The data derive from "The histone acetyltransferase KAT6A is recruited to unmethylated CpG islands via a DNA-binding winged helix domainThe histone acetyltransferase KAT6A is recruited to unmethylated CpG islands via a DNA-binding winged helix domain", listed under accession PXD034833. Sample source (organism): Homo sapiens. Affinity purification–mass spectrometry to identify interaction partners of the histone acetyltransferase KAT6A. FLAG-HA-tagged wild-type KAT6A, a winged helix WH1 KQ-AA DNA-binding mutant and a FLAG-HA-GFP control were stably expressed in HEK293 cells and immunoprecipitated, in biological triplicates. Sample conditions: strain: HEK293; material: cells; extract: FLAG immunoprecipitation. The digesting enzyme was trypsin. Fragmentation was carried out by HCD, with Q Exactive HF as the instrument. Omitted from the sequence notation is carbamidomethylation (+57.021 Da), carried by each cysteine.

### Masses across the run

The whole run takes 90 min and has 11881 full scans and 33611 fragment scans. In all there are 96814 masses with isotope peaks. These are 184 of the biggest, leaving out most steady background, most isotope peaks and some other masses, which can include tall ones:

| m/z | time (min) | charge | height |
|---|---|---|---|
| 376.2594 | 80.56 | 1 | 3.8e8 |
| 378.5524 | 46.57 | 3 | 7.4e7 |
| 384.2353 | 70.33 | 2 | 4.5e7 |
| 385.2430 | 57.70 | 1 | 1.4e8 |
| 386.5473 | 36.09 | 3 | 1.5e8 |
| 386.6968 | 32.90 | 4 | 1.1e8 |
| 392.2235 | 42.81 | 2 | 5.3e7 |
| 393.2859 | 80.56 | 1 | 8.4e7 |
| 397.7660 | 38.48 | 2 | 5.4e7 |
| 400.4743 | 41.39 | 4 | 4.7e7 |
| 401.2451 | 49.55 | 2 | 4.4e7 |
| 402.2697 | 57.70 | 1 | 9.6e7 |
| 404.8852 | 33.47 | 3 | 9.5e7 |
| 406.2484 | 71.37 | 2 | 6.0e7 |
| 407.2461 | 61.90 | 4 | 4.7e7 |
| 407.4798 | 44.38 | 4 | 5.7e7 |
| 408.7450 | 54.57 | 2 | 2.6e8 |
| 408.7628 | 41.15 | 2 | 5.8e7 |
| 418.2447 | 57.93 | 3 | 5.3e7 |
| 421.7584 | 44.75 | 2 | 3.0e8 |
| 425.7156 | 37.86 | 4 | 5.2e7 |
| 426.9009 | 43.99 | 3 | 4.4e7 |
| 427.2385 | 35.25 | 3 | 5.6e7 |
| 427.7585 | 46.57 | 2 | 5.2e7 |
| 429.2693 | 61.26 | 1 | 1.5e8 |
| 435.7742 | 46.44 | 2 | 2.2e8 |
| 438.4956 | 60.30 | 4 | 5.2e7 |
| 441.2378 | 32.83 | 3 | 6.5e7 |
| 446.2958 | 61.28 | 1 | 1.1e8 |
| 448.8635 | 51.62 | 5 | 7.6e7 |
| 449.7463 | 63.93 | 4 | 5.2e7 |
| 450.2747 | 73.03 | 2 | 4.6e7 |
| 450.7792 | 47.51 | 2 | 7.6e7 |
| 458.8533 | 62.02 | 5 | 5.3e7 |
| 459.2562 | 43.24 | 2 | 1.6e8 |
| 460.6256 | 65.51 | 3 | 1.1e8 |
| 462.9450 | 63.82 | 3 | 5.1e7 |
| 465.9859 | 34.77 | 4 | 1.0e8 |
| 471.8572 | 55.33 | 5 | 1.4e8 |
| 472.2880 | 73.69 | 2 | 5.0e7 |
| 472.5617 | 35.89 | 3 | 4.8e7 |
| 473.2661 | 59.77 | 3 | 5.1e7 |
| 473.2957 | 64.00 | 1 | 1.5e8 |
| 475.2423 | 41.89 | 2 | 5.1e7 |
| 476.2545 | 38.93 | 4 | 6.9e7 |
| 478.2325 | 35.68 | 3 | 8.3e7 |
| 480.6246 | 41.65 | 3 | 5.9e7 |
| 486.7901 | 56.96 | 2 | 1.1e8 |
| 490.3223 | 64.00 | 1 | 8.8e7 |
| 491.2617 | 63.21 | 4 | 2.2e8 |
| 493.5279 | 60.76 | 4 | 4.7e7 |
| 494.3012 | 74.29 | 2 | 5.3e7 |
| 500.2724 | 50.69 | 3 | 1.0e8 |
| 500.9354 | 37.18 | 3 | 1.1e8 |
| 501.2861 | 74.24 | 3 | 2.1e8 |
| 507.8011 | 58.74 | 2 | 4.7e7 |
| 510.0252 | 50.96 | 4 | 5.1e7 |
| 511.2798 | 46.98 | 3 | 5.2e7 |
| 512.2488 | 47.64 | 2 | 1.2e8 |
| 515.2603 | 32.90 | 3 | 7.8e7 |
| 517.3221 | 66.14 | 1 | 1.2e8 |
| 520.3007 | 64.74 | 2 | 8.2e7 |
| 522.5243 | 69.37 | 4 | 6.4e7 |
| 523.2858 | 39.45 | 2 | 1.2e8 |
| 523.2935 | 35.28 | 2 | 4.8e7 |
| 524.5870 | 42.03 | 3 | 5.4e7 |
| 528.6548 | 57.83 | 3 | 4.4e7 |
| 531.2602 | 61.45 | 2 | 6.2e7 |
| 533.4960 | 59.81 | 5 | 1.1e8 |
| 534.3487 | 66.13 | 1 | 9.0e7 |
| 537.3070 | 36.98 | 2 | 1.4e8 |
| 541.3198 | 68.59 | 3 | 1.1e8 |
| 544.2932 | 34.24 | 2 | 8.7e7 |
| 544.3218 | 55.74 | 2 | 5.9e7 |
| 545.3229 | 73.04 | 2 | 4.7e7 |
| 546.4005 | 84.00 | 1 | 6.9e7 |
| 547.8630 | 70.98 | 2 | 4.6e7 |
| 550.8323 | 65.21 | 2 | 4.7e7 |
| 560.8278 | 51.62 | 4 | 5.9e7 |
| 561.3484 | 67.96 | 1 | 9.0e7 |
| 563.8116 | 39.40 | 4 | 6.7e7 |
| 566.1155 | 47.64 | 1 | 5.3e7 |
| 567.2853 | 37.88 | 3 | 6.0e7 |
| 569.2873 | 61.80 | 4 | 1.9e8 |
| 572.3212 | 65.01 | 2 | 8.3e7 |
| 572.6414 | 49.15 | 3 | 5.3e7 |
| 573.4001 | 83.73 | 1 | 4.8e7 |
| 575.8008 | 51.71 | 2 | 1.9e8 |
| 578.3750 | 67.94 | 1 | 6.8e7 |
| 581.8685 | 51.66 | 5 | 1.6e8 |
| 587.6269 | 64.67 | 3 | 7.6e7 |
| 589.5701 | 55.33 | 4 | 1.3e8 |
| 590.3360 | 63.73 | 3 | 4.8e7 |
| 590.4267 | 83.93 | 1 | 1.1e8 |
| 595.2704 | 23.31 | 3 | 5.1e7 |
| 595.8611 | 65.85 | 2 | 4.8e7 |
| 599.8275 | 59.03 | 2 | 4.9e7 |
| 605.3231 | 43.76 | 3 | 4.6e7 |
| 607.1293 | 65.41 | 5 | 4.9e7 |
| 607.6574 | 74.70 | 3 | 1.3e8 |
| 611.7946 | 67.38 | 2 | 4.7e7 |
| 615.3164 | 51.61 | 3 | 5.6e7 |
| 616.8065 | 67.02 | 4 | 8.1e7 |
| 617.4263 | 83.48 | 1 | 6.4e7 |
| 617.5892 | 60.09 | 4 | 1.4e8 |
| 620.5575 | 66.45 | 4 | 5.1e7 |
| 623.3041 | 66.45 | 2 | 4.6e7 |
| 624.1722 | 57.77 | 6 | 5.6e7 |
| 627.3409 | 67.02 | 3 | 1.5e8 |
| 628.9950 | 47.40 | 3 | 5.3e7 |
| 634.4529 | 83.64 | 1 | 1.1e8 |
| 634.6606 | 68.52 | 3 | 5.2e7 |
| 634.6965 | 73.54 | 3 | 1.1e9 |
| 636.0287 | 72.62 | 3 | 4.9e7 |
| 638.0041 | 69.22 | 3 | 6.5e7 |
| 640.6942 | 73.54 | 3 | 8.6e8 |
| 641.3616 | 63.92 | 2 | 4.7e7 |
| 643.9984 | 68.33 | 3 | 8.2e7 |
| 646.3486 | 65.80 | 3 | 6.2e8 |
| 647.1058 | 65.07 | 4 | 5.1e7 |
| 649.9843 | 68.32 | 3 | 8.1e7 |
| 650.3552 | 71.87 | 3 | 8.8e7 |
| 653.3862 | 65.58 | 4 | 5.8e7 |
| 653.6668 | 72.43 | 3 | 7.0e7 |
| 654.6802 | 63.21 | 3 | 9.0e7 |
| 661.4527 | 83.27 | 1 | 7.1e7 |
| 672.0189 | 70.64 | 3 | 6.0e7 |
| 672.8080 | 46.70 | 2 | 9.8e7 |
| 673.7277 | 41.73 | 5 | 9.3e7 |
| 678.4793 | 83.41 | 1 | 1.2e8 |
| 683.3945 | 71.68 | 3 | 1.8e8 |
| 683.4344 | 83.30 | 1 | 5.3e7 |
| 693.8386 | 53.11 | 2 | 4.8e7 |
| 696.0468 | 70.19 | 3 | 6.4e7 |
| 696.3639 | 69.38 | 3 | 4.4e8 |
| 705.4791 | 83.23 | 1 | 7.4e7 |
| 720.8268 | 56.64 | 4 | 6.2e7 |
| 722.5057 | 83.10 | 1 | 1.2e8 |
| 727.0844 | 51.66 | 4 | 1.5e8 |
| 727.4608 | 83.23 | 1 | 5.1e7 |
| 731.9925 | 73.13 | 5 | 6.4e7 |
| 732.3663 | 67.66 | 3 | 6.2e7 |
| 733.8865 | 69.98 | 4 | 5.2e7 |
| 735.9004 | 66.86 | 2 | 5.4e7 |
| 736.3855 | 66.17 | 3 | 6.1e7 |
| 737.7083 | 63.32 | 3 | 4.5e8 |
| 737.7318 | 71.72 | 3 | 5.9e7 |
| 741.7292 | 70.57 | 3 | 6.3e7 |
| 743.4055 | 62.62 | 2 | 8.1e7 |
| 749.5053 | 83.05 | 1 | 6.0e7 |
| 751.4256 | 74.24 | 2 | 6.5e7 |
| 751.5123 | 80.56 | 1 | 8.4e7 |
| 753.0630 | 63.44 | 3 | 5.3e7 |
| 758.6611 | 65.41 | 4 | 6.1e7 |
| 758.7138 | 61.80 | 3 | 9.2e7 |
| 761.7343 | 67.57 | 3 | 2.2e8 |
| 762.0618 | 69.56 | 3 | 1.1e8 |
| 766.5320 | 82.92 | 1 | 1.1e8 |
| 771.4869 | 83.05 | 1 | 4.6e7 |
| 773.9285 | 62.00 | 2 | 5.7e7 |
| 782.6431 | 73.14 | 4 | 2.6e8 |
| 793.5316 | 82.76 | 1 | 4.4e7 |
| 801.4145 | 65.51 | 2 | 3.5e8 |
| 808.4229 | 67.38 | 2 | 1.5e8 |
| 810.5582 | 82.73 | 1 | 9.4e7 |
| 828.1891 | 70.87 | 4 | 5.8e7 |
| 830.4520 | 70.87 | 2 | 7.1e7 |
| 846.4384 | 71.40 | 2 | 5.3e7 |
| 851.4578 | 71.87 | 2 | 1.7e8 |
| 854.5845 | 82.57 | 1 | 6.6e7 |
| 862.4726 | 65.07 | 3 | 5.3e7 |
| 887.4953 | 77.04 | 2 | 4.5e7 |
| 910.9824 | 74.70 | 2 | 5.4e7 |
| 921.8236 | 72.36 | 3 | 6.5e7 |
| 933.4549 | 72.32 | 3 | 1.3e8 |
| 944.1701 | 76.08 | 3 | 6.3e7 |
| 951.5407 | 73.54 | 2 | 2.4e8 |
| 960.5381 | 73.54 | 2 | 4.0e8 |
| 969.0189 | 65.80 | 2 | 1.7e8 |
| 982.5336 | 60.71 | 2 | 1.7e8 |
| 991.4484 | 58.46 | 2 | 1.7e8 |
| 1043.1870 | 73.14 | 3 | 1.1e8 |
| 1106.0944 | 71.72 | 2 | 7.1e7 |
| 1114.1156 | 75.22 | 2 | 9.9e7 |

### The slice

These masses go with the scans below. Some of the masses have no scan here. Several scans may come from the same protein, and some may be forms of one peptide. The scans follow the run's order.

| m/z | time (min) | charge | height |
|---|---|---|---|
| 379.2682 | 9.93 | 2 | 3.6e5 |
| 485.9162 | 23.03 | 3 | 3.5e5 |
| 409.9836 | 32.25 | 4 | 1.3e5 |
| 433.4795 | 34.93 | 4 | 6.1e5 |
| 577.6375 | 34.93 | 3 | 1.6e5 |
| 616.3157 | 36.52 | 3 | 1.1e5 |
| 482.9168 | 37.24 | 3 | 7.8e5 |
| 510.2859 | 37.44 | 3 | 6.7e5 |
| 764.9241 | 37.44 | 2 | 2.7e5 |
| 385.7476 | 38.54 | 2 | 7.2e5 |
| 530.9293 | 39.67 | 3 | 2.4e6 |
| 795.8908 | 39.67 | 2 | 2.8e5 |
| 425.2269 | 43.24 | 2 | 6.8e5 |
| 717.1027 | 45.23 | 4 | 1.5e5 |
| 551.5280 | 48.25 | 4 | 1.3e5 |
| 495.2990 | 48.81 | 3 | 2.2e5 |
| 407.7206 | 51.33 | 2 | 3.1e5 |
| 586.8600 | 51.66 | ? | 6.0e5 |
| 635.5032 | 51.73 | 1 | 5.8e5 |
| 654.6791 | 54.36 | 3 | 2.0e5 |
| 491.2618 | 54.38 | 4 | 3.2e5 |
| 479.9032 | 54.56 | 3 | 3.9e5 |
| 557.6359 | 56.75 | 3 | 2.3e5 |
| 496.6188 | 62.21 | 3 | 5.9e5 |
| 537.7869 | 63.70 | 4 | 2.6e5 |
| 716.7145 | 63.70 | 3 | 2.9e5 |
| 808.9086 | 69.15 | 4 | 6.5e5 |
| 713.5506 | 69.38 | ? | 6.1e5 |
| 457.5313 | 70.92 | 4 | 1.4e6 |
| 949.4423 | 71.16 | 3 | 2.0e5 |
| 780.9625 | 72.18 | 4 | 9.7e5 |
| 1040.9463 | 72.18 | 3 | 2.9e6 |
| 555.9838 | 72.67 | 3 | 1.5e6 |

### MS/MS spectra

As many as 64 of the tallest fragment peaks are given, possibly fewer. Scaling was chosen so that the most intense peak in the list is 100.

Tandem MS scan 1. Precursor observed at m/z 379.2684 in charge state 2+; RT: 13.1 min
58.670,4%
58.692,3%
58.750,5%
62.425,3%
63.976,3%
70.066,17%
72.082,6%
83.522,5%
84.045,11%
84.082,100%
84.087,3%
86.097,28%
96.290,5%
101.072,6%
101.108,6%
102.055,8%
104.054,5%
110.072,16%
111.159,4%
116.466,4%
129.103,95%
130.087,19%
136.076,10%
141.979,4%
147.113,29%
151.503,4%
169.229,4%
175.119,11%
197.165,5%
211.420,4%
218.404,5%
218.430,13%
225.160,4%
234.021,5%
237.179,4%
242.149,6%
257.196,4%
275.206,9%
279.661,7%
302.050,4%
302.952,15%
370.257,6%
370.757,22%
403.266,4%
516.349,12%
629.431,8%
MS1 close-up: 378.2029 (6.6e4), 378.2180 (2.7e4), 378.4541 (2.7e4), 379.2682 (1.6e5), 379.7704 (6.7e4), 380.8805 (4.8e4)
Assignments: -
Matches: unknown

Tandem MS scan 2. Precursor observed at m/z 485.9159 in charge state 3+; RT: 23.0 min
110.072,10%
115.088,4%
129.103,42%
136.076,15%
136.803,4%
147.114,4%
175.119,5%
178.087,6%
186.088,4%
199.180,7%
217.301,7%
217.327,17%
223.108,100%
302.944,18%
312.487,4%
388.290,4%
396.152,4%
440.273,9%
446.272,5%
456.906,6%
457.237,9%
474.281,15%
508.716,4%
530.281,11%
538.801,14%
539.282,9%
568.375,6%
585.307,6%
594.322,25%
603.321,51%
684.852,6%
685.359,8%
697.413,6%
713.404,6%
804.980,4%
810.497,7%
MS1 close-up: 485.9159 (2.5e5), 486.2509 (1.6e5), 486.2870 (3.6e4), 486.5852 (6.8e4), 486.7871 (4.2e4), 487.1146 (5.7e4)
Assignments: {"147.114": "y1", "440.273": "y3", "568.375": "y4", "697.413": "y5", "810.497": "y6", "474.281": "y7^2", "538.801": "y8^2", "603.321": "y9^2", "684.852": "y10^2", "456.906": "y10^3", "129.103": "y1-H2O", "530.281": "y8-NH3^2", "594.322": "y9-H2O^2", "223.108": "a2", "396.152": "int. EEH", "110.072": "immonium H", "136.076": "immonium Y", "457.237": "y10^3 iso1", "685.359": "y10^2 iso1"}
Matches:
* SYEEHLEKHRK: secure

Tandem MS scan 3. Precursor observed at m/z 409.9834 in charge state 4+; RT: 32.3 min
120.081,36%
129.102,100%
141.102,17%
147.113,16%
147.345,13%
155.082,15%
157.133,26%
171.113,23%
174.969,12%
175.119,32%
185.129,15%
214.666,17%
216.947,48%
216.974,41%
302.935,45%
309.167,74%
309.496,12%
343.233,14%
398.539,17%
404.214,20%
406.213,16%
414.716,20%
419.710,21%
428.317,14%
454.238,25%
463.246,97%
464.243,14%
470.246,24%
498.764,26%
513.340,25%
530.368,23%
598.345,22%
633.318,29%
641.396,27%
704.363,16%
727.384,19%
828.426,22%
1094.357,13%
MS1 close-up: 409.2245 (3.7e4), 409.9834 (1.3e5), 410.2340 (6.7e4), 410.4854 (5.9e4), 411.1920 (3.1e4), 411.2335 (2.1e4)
Assignments: {"175.119": "y1", "470.246": "y4", "598.345": "y5", "727.384": "y6", "828.426": "y7", "414.716": "y7^2", "463.246": "y8^2", "309.167": "y8^3", "498.764": "y9^2", "343.233": "b3", "513.340": "b5", "641.396": "b6", "454.238": "y8-H2O^2", "171.113": "int. IG"}
Matches:
* KITIGQAPTEKGHTR: secure

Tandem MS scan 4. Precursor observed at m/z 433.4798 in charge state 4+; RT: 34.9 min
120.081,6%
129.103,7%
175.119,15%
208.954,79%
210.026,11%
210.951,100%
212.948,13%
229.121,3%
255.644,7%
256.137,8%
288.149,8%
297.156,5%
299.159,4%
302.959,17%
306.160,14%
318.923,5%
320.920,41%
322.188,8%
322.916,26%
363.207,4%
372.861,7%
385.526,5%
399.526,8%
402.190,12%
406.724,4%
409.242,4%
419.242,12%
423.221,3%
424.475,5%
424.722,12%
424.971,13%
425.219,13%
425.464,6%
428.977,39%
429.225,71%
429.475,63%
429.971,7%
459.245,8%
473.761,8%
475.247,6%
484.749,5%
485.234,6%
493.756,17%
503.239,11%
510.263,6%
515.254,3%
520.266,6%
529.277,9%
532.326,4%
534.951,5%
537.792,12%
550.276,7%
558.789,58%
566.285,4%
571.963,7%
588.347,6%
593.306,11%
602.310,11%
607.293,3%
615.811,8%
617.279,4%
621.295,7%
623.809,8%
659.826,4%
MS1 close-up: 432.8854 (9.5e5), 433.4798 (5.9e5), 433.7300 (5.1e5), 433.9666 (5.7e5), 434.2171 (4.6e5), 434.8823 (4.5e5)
Assignments: {"175.119": "y1", "306.160": "y2", "419.242": "y3", "532.326": "y4", "409.242": "y6^2", "473.761": "y7^2", "537.792": "y8^2", "602.310": "y9^2", "659.826": "y10^2", "534.951": "y12^3", "322.188": "y5-H2O^2", "529.277": "y8-NH3^2", "593.306": "y9-H2O^2", "255.644": "b4-H2O^2", "256.137": "b4-NH3^2", "428.977": "p-H2O^4", "429.225": "p-NH3^4", "429.475": "p-NH3^4 iso1"}
Matches:
* QRKDEQEREILMR: secure
Apparently also in the isolation window: RMNTNPSRGPYHFR (4+, m/z 433.97): b2 288.149, b3 402.190, y3 459.245, b4 503.239, b5 617.279

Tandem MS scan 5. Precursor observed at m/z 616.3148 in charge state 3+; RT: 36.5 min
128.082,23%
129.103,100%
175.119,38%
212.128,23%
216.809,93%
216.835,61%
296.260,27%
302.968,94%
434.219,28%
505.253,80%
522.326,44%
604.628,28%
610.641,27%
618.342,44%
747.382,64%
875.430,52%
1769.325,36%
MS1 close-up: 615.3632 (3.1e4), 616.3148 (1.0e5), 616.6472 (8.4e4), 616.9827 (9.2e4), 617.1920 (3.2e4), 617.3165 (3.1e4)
Assignments: {"175.119": "y1", "434.219": "y3", "505.253": "y4", "618.342": "y5", "747.382": "y6", "875.430": "y7", "610.641": "p-NH3^3"}
Matches:
* QKAKEMQQQELAQMR: probable

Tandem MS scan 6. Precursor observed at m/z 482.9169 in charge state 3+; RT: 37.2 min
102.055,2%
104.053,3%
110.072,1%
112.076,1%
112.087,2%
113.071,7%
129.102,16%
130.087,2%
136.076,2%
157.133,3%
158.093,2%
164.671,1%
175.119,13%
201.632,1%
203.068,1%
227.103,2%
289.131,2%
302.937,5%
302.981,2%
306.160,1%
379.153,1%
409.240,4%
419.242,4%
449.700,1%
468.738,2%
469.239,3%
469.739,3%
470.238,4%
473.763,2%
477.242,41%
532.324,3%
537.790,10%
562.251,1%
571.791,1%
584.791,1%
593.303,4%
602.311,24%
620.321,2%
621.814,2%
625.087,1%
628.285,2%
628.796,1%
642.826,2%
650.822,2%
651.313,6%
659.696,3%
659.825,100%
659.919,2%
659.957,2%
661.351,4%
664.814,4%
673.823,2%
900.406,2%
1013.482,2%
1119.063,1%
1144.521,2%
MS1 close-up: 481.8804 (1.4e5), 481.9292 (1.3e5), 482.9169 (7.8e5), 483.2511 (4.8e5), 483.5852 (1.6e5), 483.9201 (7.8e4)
Against scan 4, the neutral mass is about 284.16 Da lighter. Recurring here: scan 4's y2, y3, y4, y6^2, y7^2, y8^2, y9^2 and y10^2.
Assignments: {"175.119": "y1", "306.160": "y2", "419.242": "y3", "532.324": "y4", "409.240": "y6^2", "473.763": "y7^2", "537.790": "y8^2", "602.311": "y9^2", "659.825": "y10^2", "158.093": "y1-NH3", "289.131": "y2-NH3", "593.303": "y9-H2O^2", "650.822": "y10-H2O^2", "651.313": "y10-NH3^2", "227.103": "b2-NH3", "449.700": "b7-NH3^2", "477.242": "p-NH3^3", "102.055": "immonium E", "104.053": "immonium M", "112.087": "immonium R-NH3"}
Matches:
* KDEQEREILMR: secure

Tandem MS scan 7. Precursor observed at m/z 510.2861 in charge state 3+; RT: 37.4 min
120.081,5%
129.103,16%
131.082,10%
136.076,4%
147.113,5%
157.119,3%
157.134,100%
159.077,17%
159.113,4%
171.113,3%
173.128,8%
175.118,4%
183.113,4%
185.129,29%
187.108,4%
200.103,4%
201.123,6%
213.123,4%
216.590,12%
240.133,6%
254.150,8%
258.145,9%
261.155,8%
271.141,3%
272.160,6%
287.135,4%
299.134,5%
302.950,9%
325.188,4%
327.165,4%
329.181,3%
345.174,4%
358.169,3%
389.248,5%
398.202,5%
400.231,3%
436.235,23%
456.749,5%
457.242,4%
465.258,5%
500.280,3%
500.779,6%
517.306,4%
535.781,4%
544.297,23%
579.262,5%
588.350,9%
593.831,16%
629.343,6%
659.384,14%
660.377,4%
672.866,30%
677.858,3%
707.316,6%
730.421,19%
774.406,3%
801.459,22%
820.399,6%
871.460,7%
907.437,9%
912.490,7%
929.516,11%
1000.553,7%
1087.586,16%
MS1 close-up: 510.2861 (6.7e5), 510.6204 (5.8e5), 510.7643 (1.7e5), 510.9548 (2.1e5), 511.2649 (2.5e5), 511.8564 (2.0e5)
Assignments: {"147.113": "y1", "261.155": "y2", "131.082": "y2^2", "389.248": "y3", "517.306": "y4", "588.350": "y5", "659.384": "y6", "730.421": "y7", "801.459": "y8", "929.516": "y9", "465.258": "y9^2", "1000.553": "y10", "500.779": "y10^2", "1087.586": "y11", "544.297": "y11^2", "593.831": "y12^2", "629.343": "y13^2", "672.866": "y14^2", "185.129": "b2", "272.160": "b3", "129.103": "y1-H2O", "500.280": "y4-NH3", "912.490": "y9-NH3", "456.749": "y9-NH3^2", "535.781": "y11-NH3^2", "254.150": "b3-H2O", "325.188": "b4-H2O", "157.134": "a2", "159.077": "int. SA", "159.113": "int. VS-CO", "171.113": "int. AV", "173.128": "int. LS-CO", "183.113": "int. LS-H2O", "187.108": "int. VS", "200.103": "int. AQ", "201.123": "int. LS", "240.133": "int. SAV-H2O", "258.145": "int. SAV", "271.141": "int. AQA", "287.135": "int. SAQ", "329.181": "int. AVSA", "345.174": "int. SAVS"}
Matches:
* ALSAVSAQAAAAQKNK: secure

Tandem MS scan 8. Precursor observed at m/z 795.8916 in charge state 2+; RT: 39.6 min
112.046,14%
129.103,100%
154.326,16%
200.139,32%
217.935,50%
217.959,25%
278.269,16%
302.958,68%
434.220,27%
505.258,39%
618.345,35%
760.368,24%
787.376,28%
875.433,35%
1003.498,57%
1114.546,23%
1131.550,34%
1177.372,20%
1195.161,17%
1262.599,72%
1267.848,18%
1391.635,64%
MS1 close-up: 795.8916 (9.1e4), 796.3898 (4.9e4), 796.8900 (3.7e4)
Relative to scan 5, the neutral mass is about 256.15 Da lighter. Recurring here: that scan's y3, y4, y5 and y7.
Assignments: {"434.220": "y3", "505.258": "y4", "618.345": "y5", "875.433": "y7", "1003.498": "y8", "1131.550": "y9", "1262.599": "y10", "1391.635": "y11", "760.368": "y12^2", "200.139": "b2", "1114.546": "y9-NH3", "787.376": "p-NH3^2"}
Matches:
* AKEMQQQELAQMR: secure

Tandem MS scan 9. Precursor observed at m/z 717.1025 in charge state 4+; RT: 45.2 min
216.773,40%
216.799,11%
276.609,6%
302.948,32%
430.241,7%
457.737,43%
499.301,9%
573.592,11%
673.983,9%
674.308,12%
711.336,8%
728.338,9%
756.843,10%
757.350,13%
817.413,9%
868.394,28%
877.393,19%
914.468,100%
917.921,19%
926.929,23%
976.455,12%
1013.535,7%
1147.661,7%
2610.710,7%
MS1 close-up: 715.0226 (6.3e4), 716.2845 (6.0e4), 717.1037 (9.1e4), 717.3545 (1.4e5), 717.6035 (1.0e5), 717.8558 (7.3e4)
Assignments: {"430.241": "y4", "817.413": "y9", "914.468": "y10", "457.737": "y10^2", "1013.535": "y11", "499.301": "b4", "728.338": "b15^2", "756.843": "b16^2", "877.393": "b19^2", "926.929": "b20^2", "976.455": "b21^2", "868.394": "b19-H2O^2", "917.921": "b20-H2O^2", "757.350": "b16^2 iso1"}
Matches:
* RKVDCPGPGSGAEGSGPGSVVPGSSGVGTPR: probable

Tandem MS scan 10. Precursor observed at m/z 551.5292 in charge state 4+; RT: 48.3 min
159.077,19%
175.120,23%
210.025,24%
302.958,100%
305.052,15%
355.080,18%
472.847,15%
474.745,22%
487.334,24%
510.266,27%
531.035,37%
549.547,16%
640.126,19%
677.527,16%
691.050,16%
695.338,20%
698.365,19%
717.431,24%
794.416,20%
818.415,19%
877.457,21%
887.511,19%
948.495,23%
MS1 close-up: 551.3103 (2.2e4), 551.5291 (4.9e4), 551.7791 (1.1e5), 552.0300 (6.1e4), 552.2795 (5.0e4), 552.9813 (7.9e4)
Assignments: {"175.120": "y1", "487.334": "y4", "717.431": "y6", "877.457": "y7", "948.495": "y8", "474.745": "y8^2", "510.266": "y9^2", "159.077": "b2"}
Matches:
* TGYRVFSANSTAACTELAKR: probable

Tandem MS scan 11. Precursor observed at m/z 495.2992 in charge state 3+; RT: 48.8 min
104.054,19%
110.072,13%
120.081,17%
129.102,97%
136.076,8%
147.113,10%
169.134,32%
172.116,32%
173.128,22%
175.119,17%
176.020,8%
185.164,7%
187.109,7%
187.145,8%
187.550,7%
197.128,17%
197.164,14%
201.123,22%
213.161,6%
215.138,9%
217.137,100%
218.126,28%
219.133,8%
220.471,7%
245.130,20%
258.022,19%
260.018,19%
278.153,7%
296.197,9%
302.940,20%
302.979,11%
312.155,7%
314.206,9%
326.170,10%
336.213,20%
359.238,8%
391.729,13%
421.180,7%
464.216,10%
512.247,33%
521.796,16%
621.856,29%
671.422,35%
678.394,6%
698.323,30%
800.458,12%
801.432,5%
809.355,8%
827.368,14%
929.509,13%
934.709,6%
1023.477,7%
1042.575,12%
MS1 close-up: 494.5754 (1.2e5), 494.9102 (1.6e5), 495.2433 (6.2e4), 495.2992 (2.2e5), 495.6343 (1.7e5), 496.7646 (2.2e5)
Assignments: {"175.119": "y1", "359.238": "y3", "671.422": "y6", "336.213": "y6^2", "800.458": "y7", "929.509": "y8", "1042.575": "y9", "521.796": "y9^2", "621.856": "y11^2", "678.394": "y12^2", "391.729": "y7-H2O^2"}
Matches:
* KISILEEPSKALR: secure

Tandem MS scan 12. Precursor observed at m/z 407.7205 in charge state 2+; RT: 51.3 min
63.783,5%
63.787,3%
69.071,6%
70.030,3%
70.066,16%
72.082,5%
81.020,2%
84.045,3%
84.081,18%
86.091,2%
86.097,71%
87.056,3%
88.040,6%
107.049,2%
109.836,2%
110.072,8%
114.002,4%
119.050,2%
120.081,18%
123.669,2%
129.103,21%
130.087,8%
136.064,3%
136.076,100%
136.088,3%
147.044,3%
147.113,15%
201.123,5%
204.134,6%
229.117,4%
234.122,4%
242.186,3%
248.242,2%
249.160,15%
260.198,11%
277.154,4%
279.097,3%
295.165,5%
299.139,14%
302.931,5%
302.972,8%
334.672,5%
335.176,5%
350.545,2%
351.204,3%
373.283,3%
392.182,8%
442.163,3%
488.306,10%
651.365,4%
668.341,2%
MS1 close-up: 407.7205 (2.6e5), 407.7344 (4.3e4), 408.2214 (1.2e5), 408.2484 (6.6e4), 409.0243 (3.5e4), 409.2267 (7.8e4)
Assignments: -
Matches: unknown

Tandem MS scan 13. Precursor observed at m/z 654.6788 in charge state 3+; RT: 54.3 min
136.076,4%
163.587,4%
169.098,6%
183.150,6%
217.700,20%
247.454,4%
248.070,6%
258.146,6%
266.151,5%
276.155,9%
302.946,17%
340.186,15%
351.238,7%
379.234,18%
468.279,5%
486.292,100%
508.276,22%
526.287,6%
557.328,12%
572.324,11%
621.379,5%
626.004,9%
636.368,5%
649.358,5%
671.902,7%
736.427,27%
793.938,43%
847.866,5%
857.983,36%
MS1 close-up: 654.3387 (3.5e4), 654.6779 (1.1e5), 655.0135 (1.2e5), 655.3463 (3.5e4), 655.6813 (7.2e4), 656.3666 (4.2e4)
Assignments: {"621.379": "y10^2", "671.902": "y11^2", "736.427": "y12^2", "793.938": "y13^2", "857.983": "y14^2", "572.324": "y14^3", "248.070": "b2"}
Matches:
* SCKDETFLLQAPLQRR: probable

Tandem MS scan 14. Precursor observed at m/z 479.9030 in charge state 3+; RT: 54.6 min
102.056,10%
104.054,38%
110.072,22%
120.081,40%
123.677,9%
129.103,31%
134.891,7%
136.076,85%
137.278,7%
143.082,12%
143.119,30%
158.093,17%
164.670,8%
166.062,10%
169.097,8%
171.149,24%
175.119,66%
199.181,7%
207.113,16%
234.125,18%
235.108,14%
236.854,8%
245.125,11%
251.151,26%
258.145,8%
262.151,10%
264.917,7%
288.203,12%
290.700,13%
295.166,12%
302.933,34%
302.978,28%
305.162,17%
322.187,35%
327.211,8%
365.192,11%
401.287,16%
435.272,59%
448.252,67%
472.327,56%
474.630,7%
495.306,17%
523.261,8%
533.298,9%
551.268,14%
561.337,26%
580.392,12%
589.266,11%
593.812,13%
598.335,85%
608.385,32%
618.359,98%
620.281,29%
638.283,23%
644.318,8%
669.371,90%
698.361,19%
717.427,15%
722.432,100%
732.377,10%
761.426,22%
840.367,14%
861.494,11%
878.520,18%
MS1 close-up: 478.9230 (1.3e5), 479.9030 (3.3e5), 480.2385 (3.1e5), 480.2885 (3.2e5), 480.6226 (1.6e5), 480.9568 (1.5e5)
Assignments: {"175.119": "y1", "322.187": "y2", "435.272": "y3", "598.335": "y4", "669.371": "y5", "251.151": "b2", "365.192": "b3", "638.283": "b6", "840.367": "b8", "158.093": "y1-NH3", "305.162": "y2-NH3", "620.281": "b6-H2O", "207.113": "int. AY-CO", "235.108": "int. AY", "102.056": "immonium E", "104.054": "immonium M", "110.072": "immonium H", "120.081": "immonium F", "136.076": "immonium Y"}
Matches:
* IHNGESMAYLFR: secure

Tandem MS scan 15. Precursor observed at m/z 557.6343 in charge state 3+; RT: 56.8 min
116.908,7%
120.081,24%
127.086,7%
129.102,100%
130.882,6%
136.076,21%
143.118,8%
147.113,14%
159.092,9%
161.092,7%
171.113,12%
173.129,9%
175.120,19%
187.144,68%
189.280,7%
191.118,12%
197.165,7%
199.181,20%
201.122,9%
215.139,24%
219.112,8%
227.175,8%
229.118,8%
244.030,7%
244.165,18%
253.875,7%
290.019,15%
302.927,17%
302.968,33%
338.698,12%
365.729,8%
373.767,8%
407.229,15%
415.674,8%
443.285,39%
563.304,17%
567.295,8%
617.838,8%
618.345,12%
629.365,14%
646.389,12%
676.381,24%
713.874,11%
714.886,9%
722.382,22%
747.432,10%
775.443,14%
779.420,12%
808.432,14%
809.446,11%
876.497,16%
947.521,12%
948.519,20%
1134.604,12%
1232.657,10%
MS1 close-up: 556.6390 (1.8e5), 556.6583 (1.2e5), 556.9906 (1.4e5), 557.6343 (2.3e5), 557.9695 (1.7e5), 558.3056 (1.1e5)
Assignments: {"175.120": "y1", "563.304": "y4", "676.381": "y5", "338.698": "y5^2", "775.443": "y6", "876.497": "y7", "1232.657": "y10", "722.382": "y12^2", "779.420": "y14^2", "171.113": "b2", "567.295": "b6", "713.874": "y12-NH3^2", "143.118": "a2"}
Matches:
* LGGPNQDLTVLEMKR: secure

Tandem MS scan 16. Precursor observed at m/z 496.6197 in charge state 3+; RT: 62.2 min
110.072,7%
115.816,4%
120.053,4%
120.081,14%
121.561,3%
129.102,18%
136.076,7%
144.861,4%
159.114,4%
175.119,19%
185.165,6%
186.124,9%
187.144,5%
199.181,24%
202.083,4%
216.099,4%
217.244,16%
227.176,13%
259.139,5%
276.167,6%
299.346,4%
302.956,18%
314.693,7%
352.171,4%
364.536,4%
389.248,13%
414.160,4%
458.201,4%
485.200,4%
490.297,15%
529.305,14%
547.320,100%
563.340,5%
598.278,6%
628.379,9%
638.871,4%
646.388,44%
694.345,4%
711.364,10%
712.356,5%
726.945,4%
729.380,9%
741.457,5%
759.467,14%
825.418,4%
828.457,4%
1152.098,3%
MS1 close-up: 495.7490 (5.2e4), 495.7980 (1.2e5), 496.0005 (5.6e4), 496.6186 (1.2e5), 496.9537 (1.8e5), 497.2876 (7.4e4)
Assignments: {"175.119": "y1", "276.167": "y2", "389.248": "y3", "490.297": "y4", "547.320": "y5", "646.388": "y6", "759.467": "y7", "227.176": "b2", "729.380": "b7", "259.139": "y2-NH3", "186.124": "y3-H2O^2", "529.305": "y5-H2O", "628.379": "y6-H2O", "314.693": "y6-H2O^2", "741.457": "y7-H2O", "711.364": "b7-H2O", "712.356": "b7-NH3", "199.181": "a2", "202.083": "int. NS", "216.099": "int. TN"}
Matches:
* ILATNSELVGTLTR: secure

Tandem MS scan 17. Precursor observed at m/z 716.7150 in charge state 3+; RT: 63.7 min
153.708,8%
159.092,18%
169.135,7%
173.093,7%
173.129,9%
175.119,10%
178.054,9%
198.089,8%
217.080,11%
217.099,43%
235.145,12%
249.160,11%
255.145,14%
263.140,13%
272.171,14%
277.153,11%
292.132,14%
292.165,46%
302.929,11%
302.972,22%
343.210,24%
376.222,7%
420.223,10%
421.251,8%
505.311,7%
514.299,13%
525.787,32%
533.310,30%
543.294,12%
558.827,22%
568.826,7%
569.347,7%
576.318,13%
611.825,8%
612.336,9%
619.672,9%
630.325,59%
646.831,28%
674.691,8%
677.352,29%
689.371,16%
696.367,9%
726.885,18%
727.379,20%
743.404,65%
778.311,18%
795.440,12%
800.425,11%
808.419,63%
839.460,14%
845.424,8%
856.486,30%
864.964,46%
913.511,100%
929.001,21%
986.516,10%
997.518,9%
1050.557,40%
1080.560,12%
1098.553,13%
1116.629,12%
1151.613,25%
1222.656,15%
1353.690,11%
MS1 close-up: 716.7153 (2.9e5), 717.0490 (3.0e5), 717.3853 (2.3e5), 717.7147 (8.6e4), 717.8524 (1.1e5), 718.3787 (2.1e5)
Assignments: {"175.119": "y1", "272.171": "y2", "343.210": "y3", "543.294": "y5", "630.325": "y6", "743.404": "y7", "856.486": "y8", "913.511": "y9", "1050.557": "y10", "525.787": "y10^2", "1151.613": "y11", "576.318": "y11^2", "1222.656": "y12", "611.825": "y12^2", "1353.690": "y13", "677.352": "y13^2", "726.885": "y14^2", "808.419": "y15^2", "864.964": "y16^2", "929.001": "y17^2", "619.672": "y17^3", "292.132": "b3", "420.223": "b4", "533.310": "b5", "696.367": "b6", "795.440": "b7", "997.518": "b9", "1098.553": "b10", "646.831": "b12^2", "255.145": "y2-NH3", "263.140": "y5-H2O^2", "839.460": "y8-NH3", "1080.560": "b10-H2O", "505.311": "a5", "173.093": "int. AT", "249.160": "int. IY-CO", "277.153": "int. IY", "292.165": "int. YK", "376.222": "int. IYV"}
Matches:
* GAYKIYVMATHGILSAEAPR: secure

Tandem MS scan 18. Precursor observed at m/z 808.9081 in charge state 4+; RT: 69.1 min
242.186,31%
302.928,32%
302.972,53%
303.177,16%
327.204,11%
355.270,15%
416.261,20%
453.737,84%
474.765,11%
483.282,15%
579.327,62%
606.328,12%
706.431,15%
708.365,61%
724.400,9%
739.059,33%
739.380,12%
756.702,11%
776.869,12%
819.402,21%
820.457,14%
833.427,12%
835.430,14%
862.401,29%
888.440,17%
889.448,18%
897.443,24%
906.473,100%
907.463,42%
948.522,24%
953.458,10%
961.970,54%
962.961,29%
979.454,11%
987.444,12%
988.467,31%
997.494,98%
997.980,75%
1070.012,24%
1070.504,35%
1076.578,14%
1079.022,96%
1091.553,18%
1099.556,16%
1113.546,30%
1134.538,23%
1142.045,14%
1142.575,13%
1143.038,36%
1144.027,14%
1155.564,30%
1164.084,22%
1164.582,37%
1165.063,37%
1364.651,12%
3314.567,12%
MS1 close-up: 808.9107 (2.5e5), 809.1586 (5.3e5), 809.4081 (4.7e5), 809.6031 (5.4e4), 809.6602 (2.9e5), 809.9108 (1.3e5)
Assignments: {"303.177": "y2", "416.261": "y3", "579.327": "y4", "708.365": "y5", "906.473": "y7", "453.737": "y7^2", "776.869": "y12^2", "833.427": "y13^2", "897.443": "y14^2", "961.970": "y15^2", "997.494": "y16^2", "1079.022": "y17^2", "1143.038": "y18^2", "242.186": "b2", "355.270": "b3", "706.431": "b6", "820.457": "b7", "948.522": "b8", "474.765": "b8^2", "1076.578": "b9", "1113.546": "b18^2", "1164.084": "b19^2", "888.440": "y7-H2O", "889.448": "y7-NH3", "953.458": "y15-NH3^2", "988.467": "y16-H2O^2", "1070.012": "y17-H2O^2", "1070.504": "y17-NH3^2", "1134.538": "y18-NH3^2", "1155.564": "b19-NH3^2", "1164.582": "b19^2 iso1"}
Matches:
* LKIGFFNQQYAEQLRMEETPTEYLQR: secure

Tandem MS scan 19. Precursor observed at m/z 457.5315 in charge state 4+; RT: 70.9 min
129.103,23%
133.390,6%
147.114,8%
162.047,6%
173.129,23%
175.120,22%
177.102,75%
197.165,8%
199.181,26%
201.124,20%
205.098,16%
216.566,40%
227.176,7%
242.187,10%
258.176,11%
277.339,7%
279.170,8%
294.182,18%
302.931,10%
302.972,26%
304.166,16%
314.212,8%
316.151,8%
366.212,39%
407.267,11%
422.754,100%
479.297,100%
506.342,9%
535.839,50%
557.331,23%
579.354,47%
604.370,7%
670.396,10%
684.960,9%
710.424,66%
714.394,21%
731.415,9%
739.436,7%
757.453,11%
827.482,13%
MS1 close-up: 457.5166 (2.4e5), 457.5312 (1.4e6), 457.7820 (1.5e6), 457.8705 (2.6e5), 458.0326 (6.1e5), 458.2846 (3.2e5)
Assignments: {"175.120": "y1", "258.176": "y4^2", "731.415": "y6", "366.212": "y6^2", "422.754": "y7^2", "479.297": "y8^2", "535.839": "y9^2", "579.354": "y10^2", "242.187": "b2", "557.331": "b5", "279.170": "b5^2", "757.453": "b7", "714.394": "y6-NH3", "827.482": "y7-NH3", "739.436": "b7-H2O", "173.129": "int. TV-CO", "199.181": "int. LI-CO", "201.124": "int. TV", "227.176": "int. LI", "316.151": "int. TVD"}
Matches:
* IKTVDISLILSEAIRR: secure

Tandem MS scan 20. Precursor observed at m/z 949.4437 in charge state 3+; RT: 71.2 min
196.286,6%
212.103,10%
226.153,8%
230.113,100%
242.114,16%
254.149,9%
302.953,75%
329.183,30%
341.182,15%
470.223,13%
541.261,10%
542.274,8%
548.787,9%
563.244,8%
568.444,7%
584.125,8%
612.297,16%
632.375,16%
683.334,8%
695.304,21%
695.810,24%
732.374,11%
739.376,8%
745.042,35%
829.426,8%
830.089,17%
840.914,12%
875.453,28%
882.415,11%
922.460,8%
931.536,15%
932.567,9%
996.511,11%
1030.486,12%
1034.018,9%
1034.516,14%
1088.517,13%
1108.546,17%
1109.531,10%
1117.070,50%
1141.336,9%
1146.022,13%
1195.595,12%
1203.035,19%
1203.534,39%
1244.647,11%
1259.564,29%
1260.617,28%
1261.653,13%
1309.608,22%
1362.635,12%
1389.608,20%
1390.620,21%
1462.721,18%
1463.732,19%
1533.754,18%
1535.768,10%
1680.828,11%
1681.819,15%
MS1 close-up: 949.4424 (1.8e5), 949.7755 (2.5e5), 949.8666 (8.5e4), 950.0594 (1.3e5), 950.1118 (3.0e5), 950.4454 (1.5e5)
Assignments: {"632.375": "y5", "931.536": "y7", "1462.721": "y12", "1533.754": "y13", "1680.828": "y14", "840.914": "y14^2", "922.460": "y15^2", "1203.035": "y20^2", "1259.564": "y21^2", "230.113": "b2", "329.183": "b3", "212.103": "b2-H2O", "542.274": "int. NQWL", "1203.534": "y20^2 iso1", "1463.732": "y12 iso1", "1681.819": "y14 iso1"}
Matches:
* TQVIDDESDYFASDSNQWLSKLER: probable

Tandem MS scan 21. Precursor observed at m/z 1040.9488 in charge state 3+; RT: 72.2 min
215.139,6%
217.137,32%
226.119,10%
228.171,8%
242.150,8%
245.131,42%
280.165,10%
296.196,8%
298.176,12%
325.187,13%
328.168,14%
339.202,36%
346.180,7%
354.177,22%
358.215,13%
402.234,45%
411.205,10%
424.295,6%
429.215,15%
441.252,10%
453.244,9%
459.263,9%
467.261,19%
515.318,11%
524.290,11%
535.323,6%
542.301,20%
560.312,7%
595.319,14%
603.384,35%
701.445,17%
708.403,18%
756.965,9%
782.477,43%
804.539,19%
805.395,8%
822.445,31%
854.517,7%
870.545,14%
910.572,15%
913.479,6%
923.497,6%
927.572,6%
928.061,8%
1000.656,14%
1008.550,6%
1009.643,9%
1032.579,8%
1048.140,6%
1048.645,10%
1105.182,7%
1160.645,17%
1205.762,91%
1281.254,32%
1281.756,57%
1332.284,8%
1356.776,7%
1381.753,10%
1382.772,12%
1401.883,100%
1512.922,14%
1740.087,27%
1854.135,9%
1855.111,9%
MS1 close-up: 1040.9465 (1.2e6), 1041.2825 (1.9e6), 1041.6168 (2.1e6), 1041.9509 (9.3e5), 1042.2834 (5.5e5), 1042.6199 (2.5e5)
Assignments: {"402.234": "y4", "515.318": "y5", "782.477": "y8", "910.572": "y9", "1009.643": "y10", "1205.762": "y12", "603.384": "y12^2", "1401.883": "y14", "701.445": "y14^2", "1740.087": "y17", "870.545": "y17^2", "1854.135": "y18", "927.572": "y18^2", "1048.140": "y20^2", "1281.254": "y24^2", "245.131": "b2", "358.215": "b3", "459.263": "b4", "560.312": "b5", "913.479": "b8", "1381.753": "b12", "1512.922": "y15-NH3", "756.965": "y15-NH3^2", "441.252": "b4-H2O", "542.301": "b5-H2O", "1008.550": "b9-H2O", "217.137": "a2", "215.139": "int. LT", "226.119": "int. PQ", "228.171": "int. VK", "242.150": "int. QI", "296.196": "int. VPV", "325.187": "int. LNP", "328.168": "int. MLT-H2O", "339.202": "int. PLQ", "346.180": "int. MLT", "354.177": "int. PQQ", "424.295": "int. PVVK", "453.244": "int. QLNP", "467.261": "int. PQQI", "535.323": "int. PLQPV", "595.319": "int. PQQIQ", "708.403": "int. PQQIQL", "1048.645": "y20^2 iso1", "1281.756": "y24^2 iso1"}
Matches:
* IMLTTPQQIQLNPLQPVPVVKPAVLPGTK: secure

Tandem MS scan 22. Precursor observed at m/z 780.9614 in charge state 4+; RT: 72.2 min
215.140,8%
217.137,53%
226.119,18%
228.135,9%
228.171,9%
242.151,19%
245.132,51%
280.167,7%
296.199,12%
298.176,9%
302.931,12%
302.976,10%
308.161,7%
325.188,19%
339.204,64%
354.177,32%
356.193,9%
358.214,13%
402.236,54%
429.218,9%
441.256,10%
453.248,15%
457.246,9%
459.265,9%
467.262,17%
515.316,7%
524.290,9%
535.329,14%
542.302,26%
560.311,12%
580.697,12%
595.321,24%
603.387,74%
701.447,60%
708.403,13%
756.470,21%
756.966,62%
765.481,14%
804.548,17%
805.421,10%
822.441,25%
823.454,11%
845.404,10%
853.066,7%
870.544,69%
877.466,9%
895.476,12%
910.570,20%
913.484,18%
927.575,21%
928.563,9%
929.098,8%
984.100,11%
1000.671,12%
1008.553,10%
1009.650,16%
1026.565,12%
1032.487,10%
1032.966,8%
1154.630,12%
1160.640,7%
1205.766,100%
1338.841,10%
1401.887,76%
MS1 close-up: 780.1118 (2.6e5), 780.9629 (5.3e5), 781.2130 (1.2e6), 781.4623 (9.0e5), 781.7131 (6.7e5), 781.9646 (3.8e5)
Same neutral mass as scan 21, at another charge and at about the same time. Recurring here: scan 21's y9, y10, y12, y12^2, y14, y14^2, y17^2 and y18^2.
Assignments: {"402.236": "y4", "515.316": "y5", "910.570": "y9", "1009.650": "y10", "1205.766": "y12", "603.387": "y12^2", "1401.887": "y14", "701.447": "y14^2", "765.481": "y15^2", "870.544": "y17^2", "580.697": "y17^3", "927.575": "y18^2", "984.100": "y19^2", "245.132": "b2", "358.214": "b3", "459.265": "b4", "560.311": "b5", "913.484": "b8", "1026.565": "b9", "1154.630": "b10", "756.470": "y15-H2O^2", "756.966": "y15-NH3^2", "441.256": "b4-H2O", "542.302": "b5-H2O", "895.476": "b8-H2O", "1008.553": "b9-H2O", "217.137": "a2", "215.140": "int. LT", "226.119": "int. PQ", "228.135": "int. LN", "228.171": "int. VK", "242.151": "int. QI", "296.199": "int. VPV", "325.188": "int. LNP", "339.204": "int. PLQ", "354.177": "int. PQQ", "356.193": "int. QLN", "453.248": "int. QLNP", "467.262": "int. PQQI", "535.329": "int. PLQPV", "595.321": "int. PQQIQ", "708.403": "int. PQQIQL"}
Matches:
* IMLTTPQQIQLNPLQPVPVVKPAVLPGTK: secure

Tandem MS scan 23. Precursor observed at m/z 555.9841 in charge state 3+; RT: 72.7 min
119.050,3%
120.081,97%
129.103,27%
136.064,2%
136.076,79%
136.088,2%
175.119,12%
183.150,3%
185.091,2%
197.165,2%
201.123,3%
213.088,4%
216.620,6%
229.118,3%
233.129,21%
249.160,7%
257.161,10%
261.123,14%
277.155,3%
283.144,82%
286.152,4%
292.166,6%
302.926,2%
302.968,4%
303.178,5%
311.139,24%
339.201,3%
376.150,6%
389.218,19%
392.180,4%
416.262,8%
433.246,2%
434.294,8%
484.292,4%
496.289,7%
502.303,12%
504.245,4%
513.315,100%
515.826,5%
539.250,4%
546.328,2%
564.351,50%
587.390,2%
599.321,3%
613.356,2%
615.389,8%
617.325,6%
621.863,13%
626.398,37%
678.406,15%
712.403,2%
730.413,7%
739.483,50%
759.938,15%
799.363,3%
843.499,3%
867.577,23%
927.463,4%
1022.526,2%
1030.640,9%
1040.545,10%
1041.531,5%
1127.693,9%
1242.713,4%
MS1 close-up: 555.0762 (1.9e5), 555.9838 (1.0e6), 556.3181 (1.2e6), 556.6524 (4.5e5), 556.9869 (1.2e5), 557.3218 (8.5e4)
Assignments: {"175.119": "y1", "303.178": "y2", "416.262": "y3", "513.315": "y4", "257.161": "y4^2", "626.398": "y5", "739.483": "y6", "867.577": "y7", "434.294": "y7^2", "1030.640": "y8", "515.826": "y8^2", "1127.693": "y9", "564.351": "y9^2", "1242.713": "y10", "621.863": "y10^2", "678.406": "y11^2", "759.938": "y12^2", "311.139": "b2", "539.250": "b4", "799.363": "b6", "927.463": "b7", "1040.545": "b8", "286.152": "y2-NH3", "496.289": "y4-NH3", "613.356": "y10-NH3^2", "1022.526": "b8-H2O", "617.325": "b10-NH3^2", "283.144": "a2", "185.091": "int. DP-CO", "201.123": "int. ID-CO", "213.088": "int. DP", "229.118": "int. ID", "233.129": "int. PY-CO", "249.160": "int. YI-CO", "261.123": "int. PY", "277.155": "int. YI", "292.166": "int. YK", "339.201": "int. PLQ", "376.150": "int. DPY", "389.218": "int. PYK", "392.180": "int. YID", "502.303": "int. PYKL", "504.245": "int. DPYK", "615.389": "int. PYKLL", "120.081": "immonium F", "136.076": "immonium Y"}
Matches:
* FYIDPYKLLPLQR: secure

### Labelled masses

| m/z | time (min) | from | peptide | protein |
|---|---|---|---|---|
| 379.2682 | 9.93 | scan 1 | not assigned | - |
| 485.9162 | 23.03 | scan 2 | SYEEHLEKHRK | MRPS15 |
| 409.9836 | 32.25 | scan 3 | KITIGQAPTEKGHTR | MTHFD1 |
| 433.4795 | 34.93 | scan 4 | QRKDEQEREILMR | TAF4 |
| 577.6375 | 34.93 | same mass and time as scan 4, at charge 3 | QRKDEQEREILMR | TAF4 |
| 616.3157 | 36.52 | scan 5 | QKAKEMQQQELAQMR | TAF4 |
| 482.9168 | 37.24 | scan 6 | KDEQEREILMR | TAF4 |
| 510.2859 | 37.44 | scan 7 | ALSAVSAQAAAAQKNK | TAF4 |
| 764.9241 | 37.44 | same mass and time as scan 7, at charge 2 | ALSAVSAQAAAAQKNK | TAF4 |
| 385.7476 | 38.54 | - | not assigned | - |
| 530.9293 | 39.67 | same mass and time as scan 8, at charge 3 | AKEMQQQELAQMR | TAF4 |
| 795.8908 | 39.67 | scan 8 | AKEMQQQELAQMR | TAF4 |
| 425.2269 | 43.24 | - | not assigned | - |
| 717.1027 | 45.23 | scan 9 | RKVDCPGPGSGAEGSGPGSVVPGSSGVGTPR | TAF4 |
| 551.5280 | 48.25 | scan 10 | TGYRVFSANSTAACTELAKR | PRPSAP1 |
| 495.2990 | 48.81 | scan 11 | KISILEEPSKALR | SPATS2L |
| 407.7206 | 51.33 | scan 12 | not assigned | - |
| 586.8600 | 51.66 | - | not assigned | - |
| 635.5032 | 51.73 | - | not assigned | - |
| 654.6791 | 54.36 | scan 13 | SCKDETFLLQAPLQRR | TAF4 |
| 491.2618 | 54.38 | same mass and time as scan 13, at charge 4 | SCKDETFLLQAPLQRR | TAF4 |
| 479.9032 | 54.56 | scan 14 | IHNGESMAYLFR | PRPSAP1 |
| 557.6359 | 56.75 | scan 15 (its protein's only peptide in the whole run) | LGGPNQDLTVLEMKR | OS9 (rests on one peptide) |
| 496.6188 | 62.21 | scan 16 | ILATNSELVGTLTR | TAF4 |
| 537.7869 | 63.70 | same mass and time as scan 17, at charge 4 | GAYKIYVMATHGILSAEAPR | PRPSAP1 |
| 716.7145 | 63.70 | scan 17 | GAYKIYVMATHGILSAEAPR | PRPSAP1 |
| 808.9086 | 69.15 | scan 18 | LKIGFFNQQYAEQLRMEETPTEYLQR | ABCF1 |
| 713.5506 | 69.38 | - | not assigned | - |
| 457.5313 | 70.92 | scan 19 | IKTVDISLILSEAIRR | PRPSAP1 |
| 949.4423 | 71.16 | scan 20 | TQVIDDESDYFASDSNQWLSKLER | TRIP4 |
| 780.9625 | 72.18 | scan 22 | IMLTTPQQIQLNPLQPVPVVKPAVLPGTK | TAF4 |
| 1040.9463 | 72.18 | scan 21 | IMLTTPQQIQLNPLQPVPVVKPAVLPGTK | TAF4 |
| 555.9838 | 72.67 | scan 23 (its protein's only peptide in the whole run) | FYIDPYKLLPLQR | GAR1 (rests on one peptide) |

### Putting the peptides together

- Scans 4, 5, 6, 7, 8, 9, 13, 16, 21 and 22: 9 peptides of Transcription initiation factor TFIID subunit 4 (TAF4, O00268). These scans cover residues 775-819, 852-881, 956-968, 986-1000 and 1018-1048 of its 1085 residues.
- Scans 10, 14, 17 and 19: 4 peptides of Phosphoribosyl pyrophosphate synthase-associated protein 1 (PRPSAP1, Q14558). These scans cover residues 6-25, 276-295 and 323-350 of its 356 residues.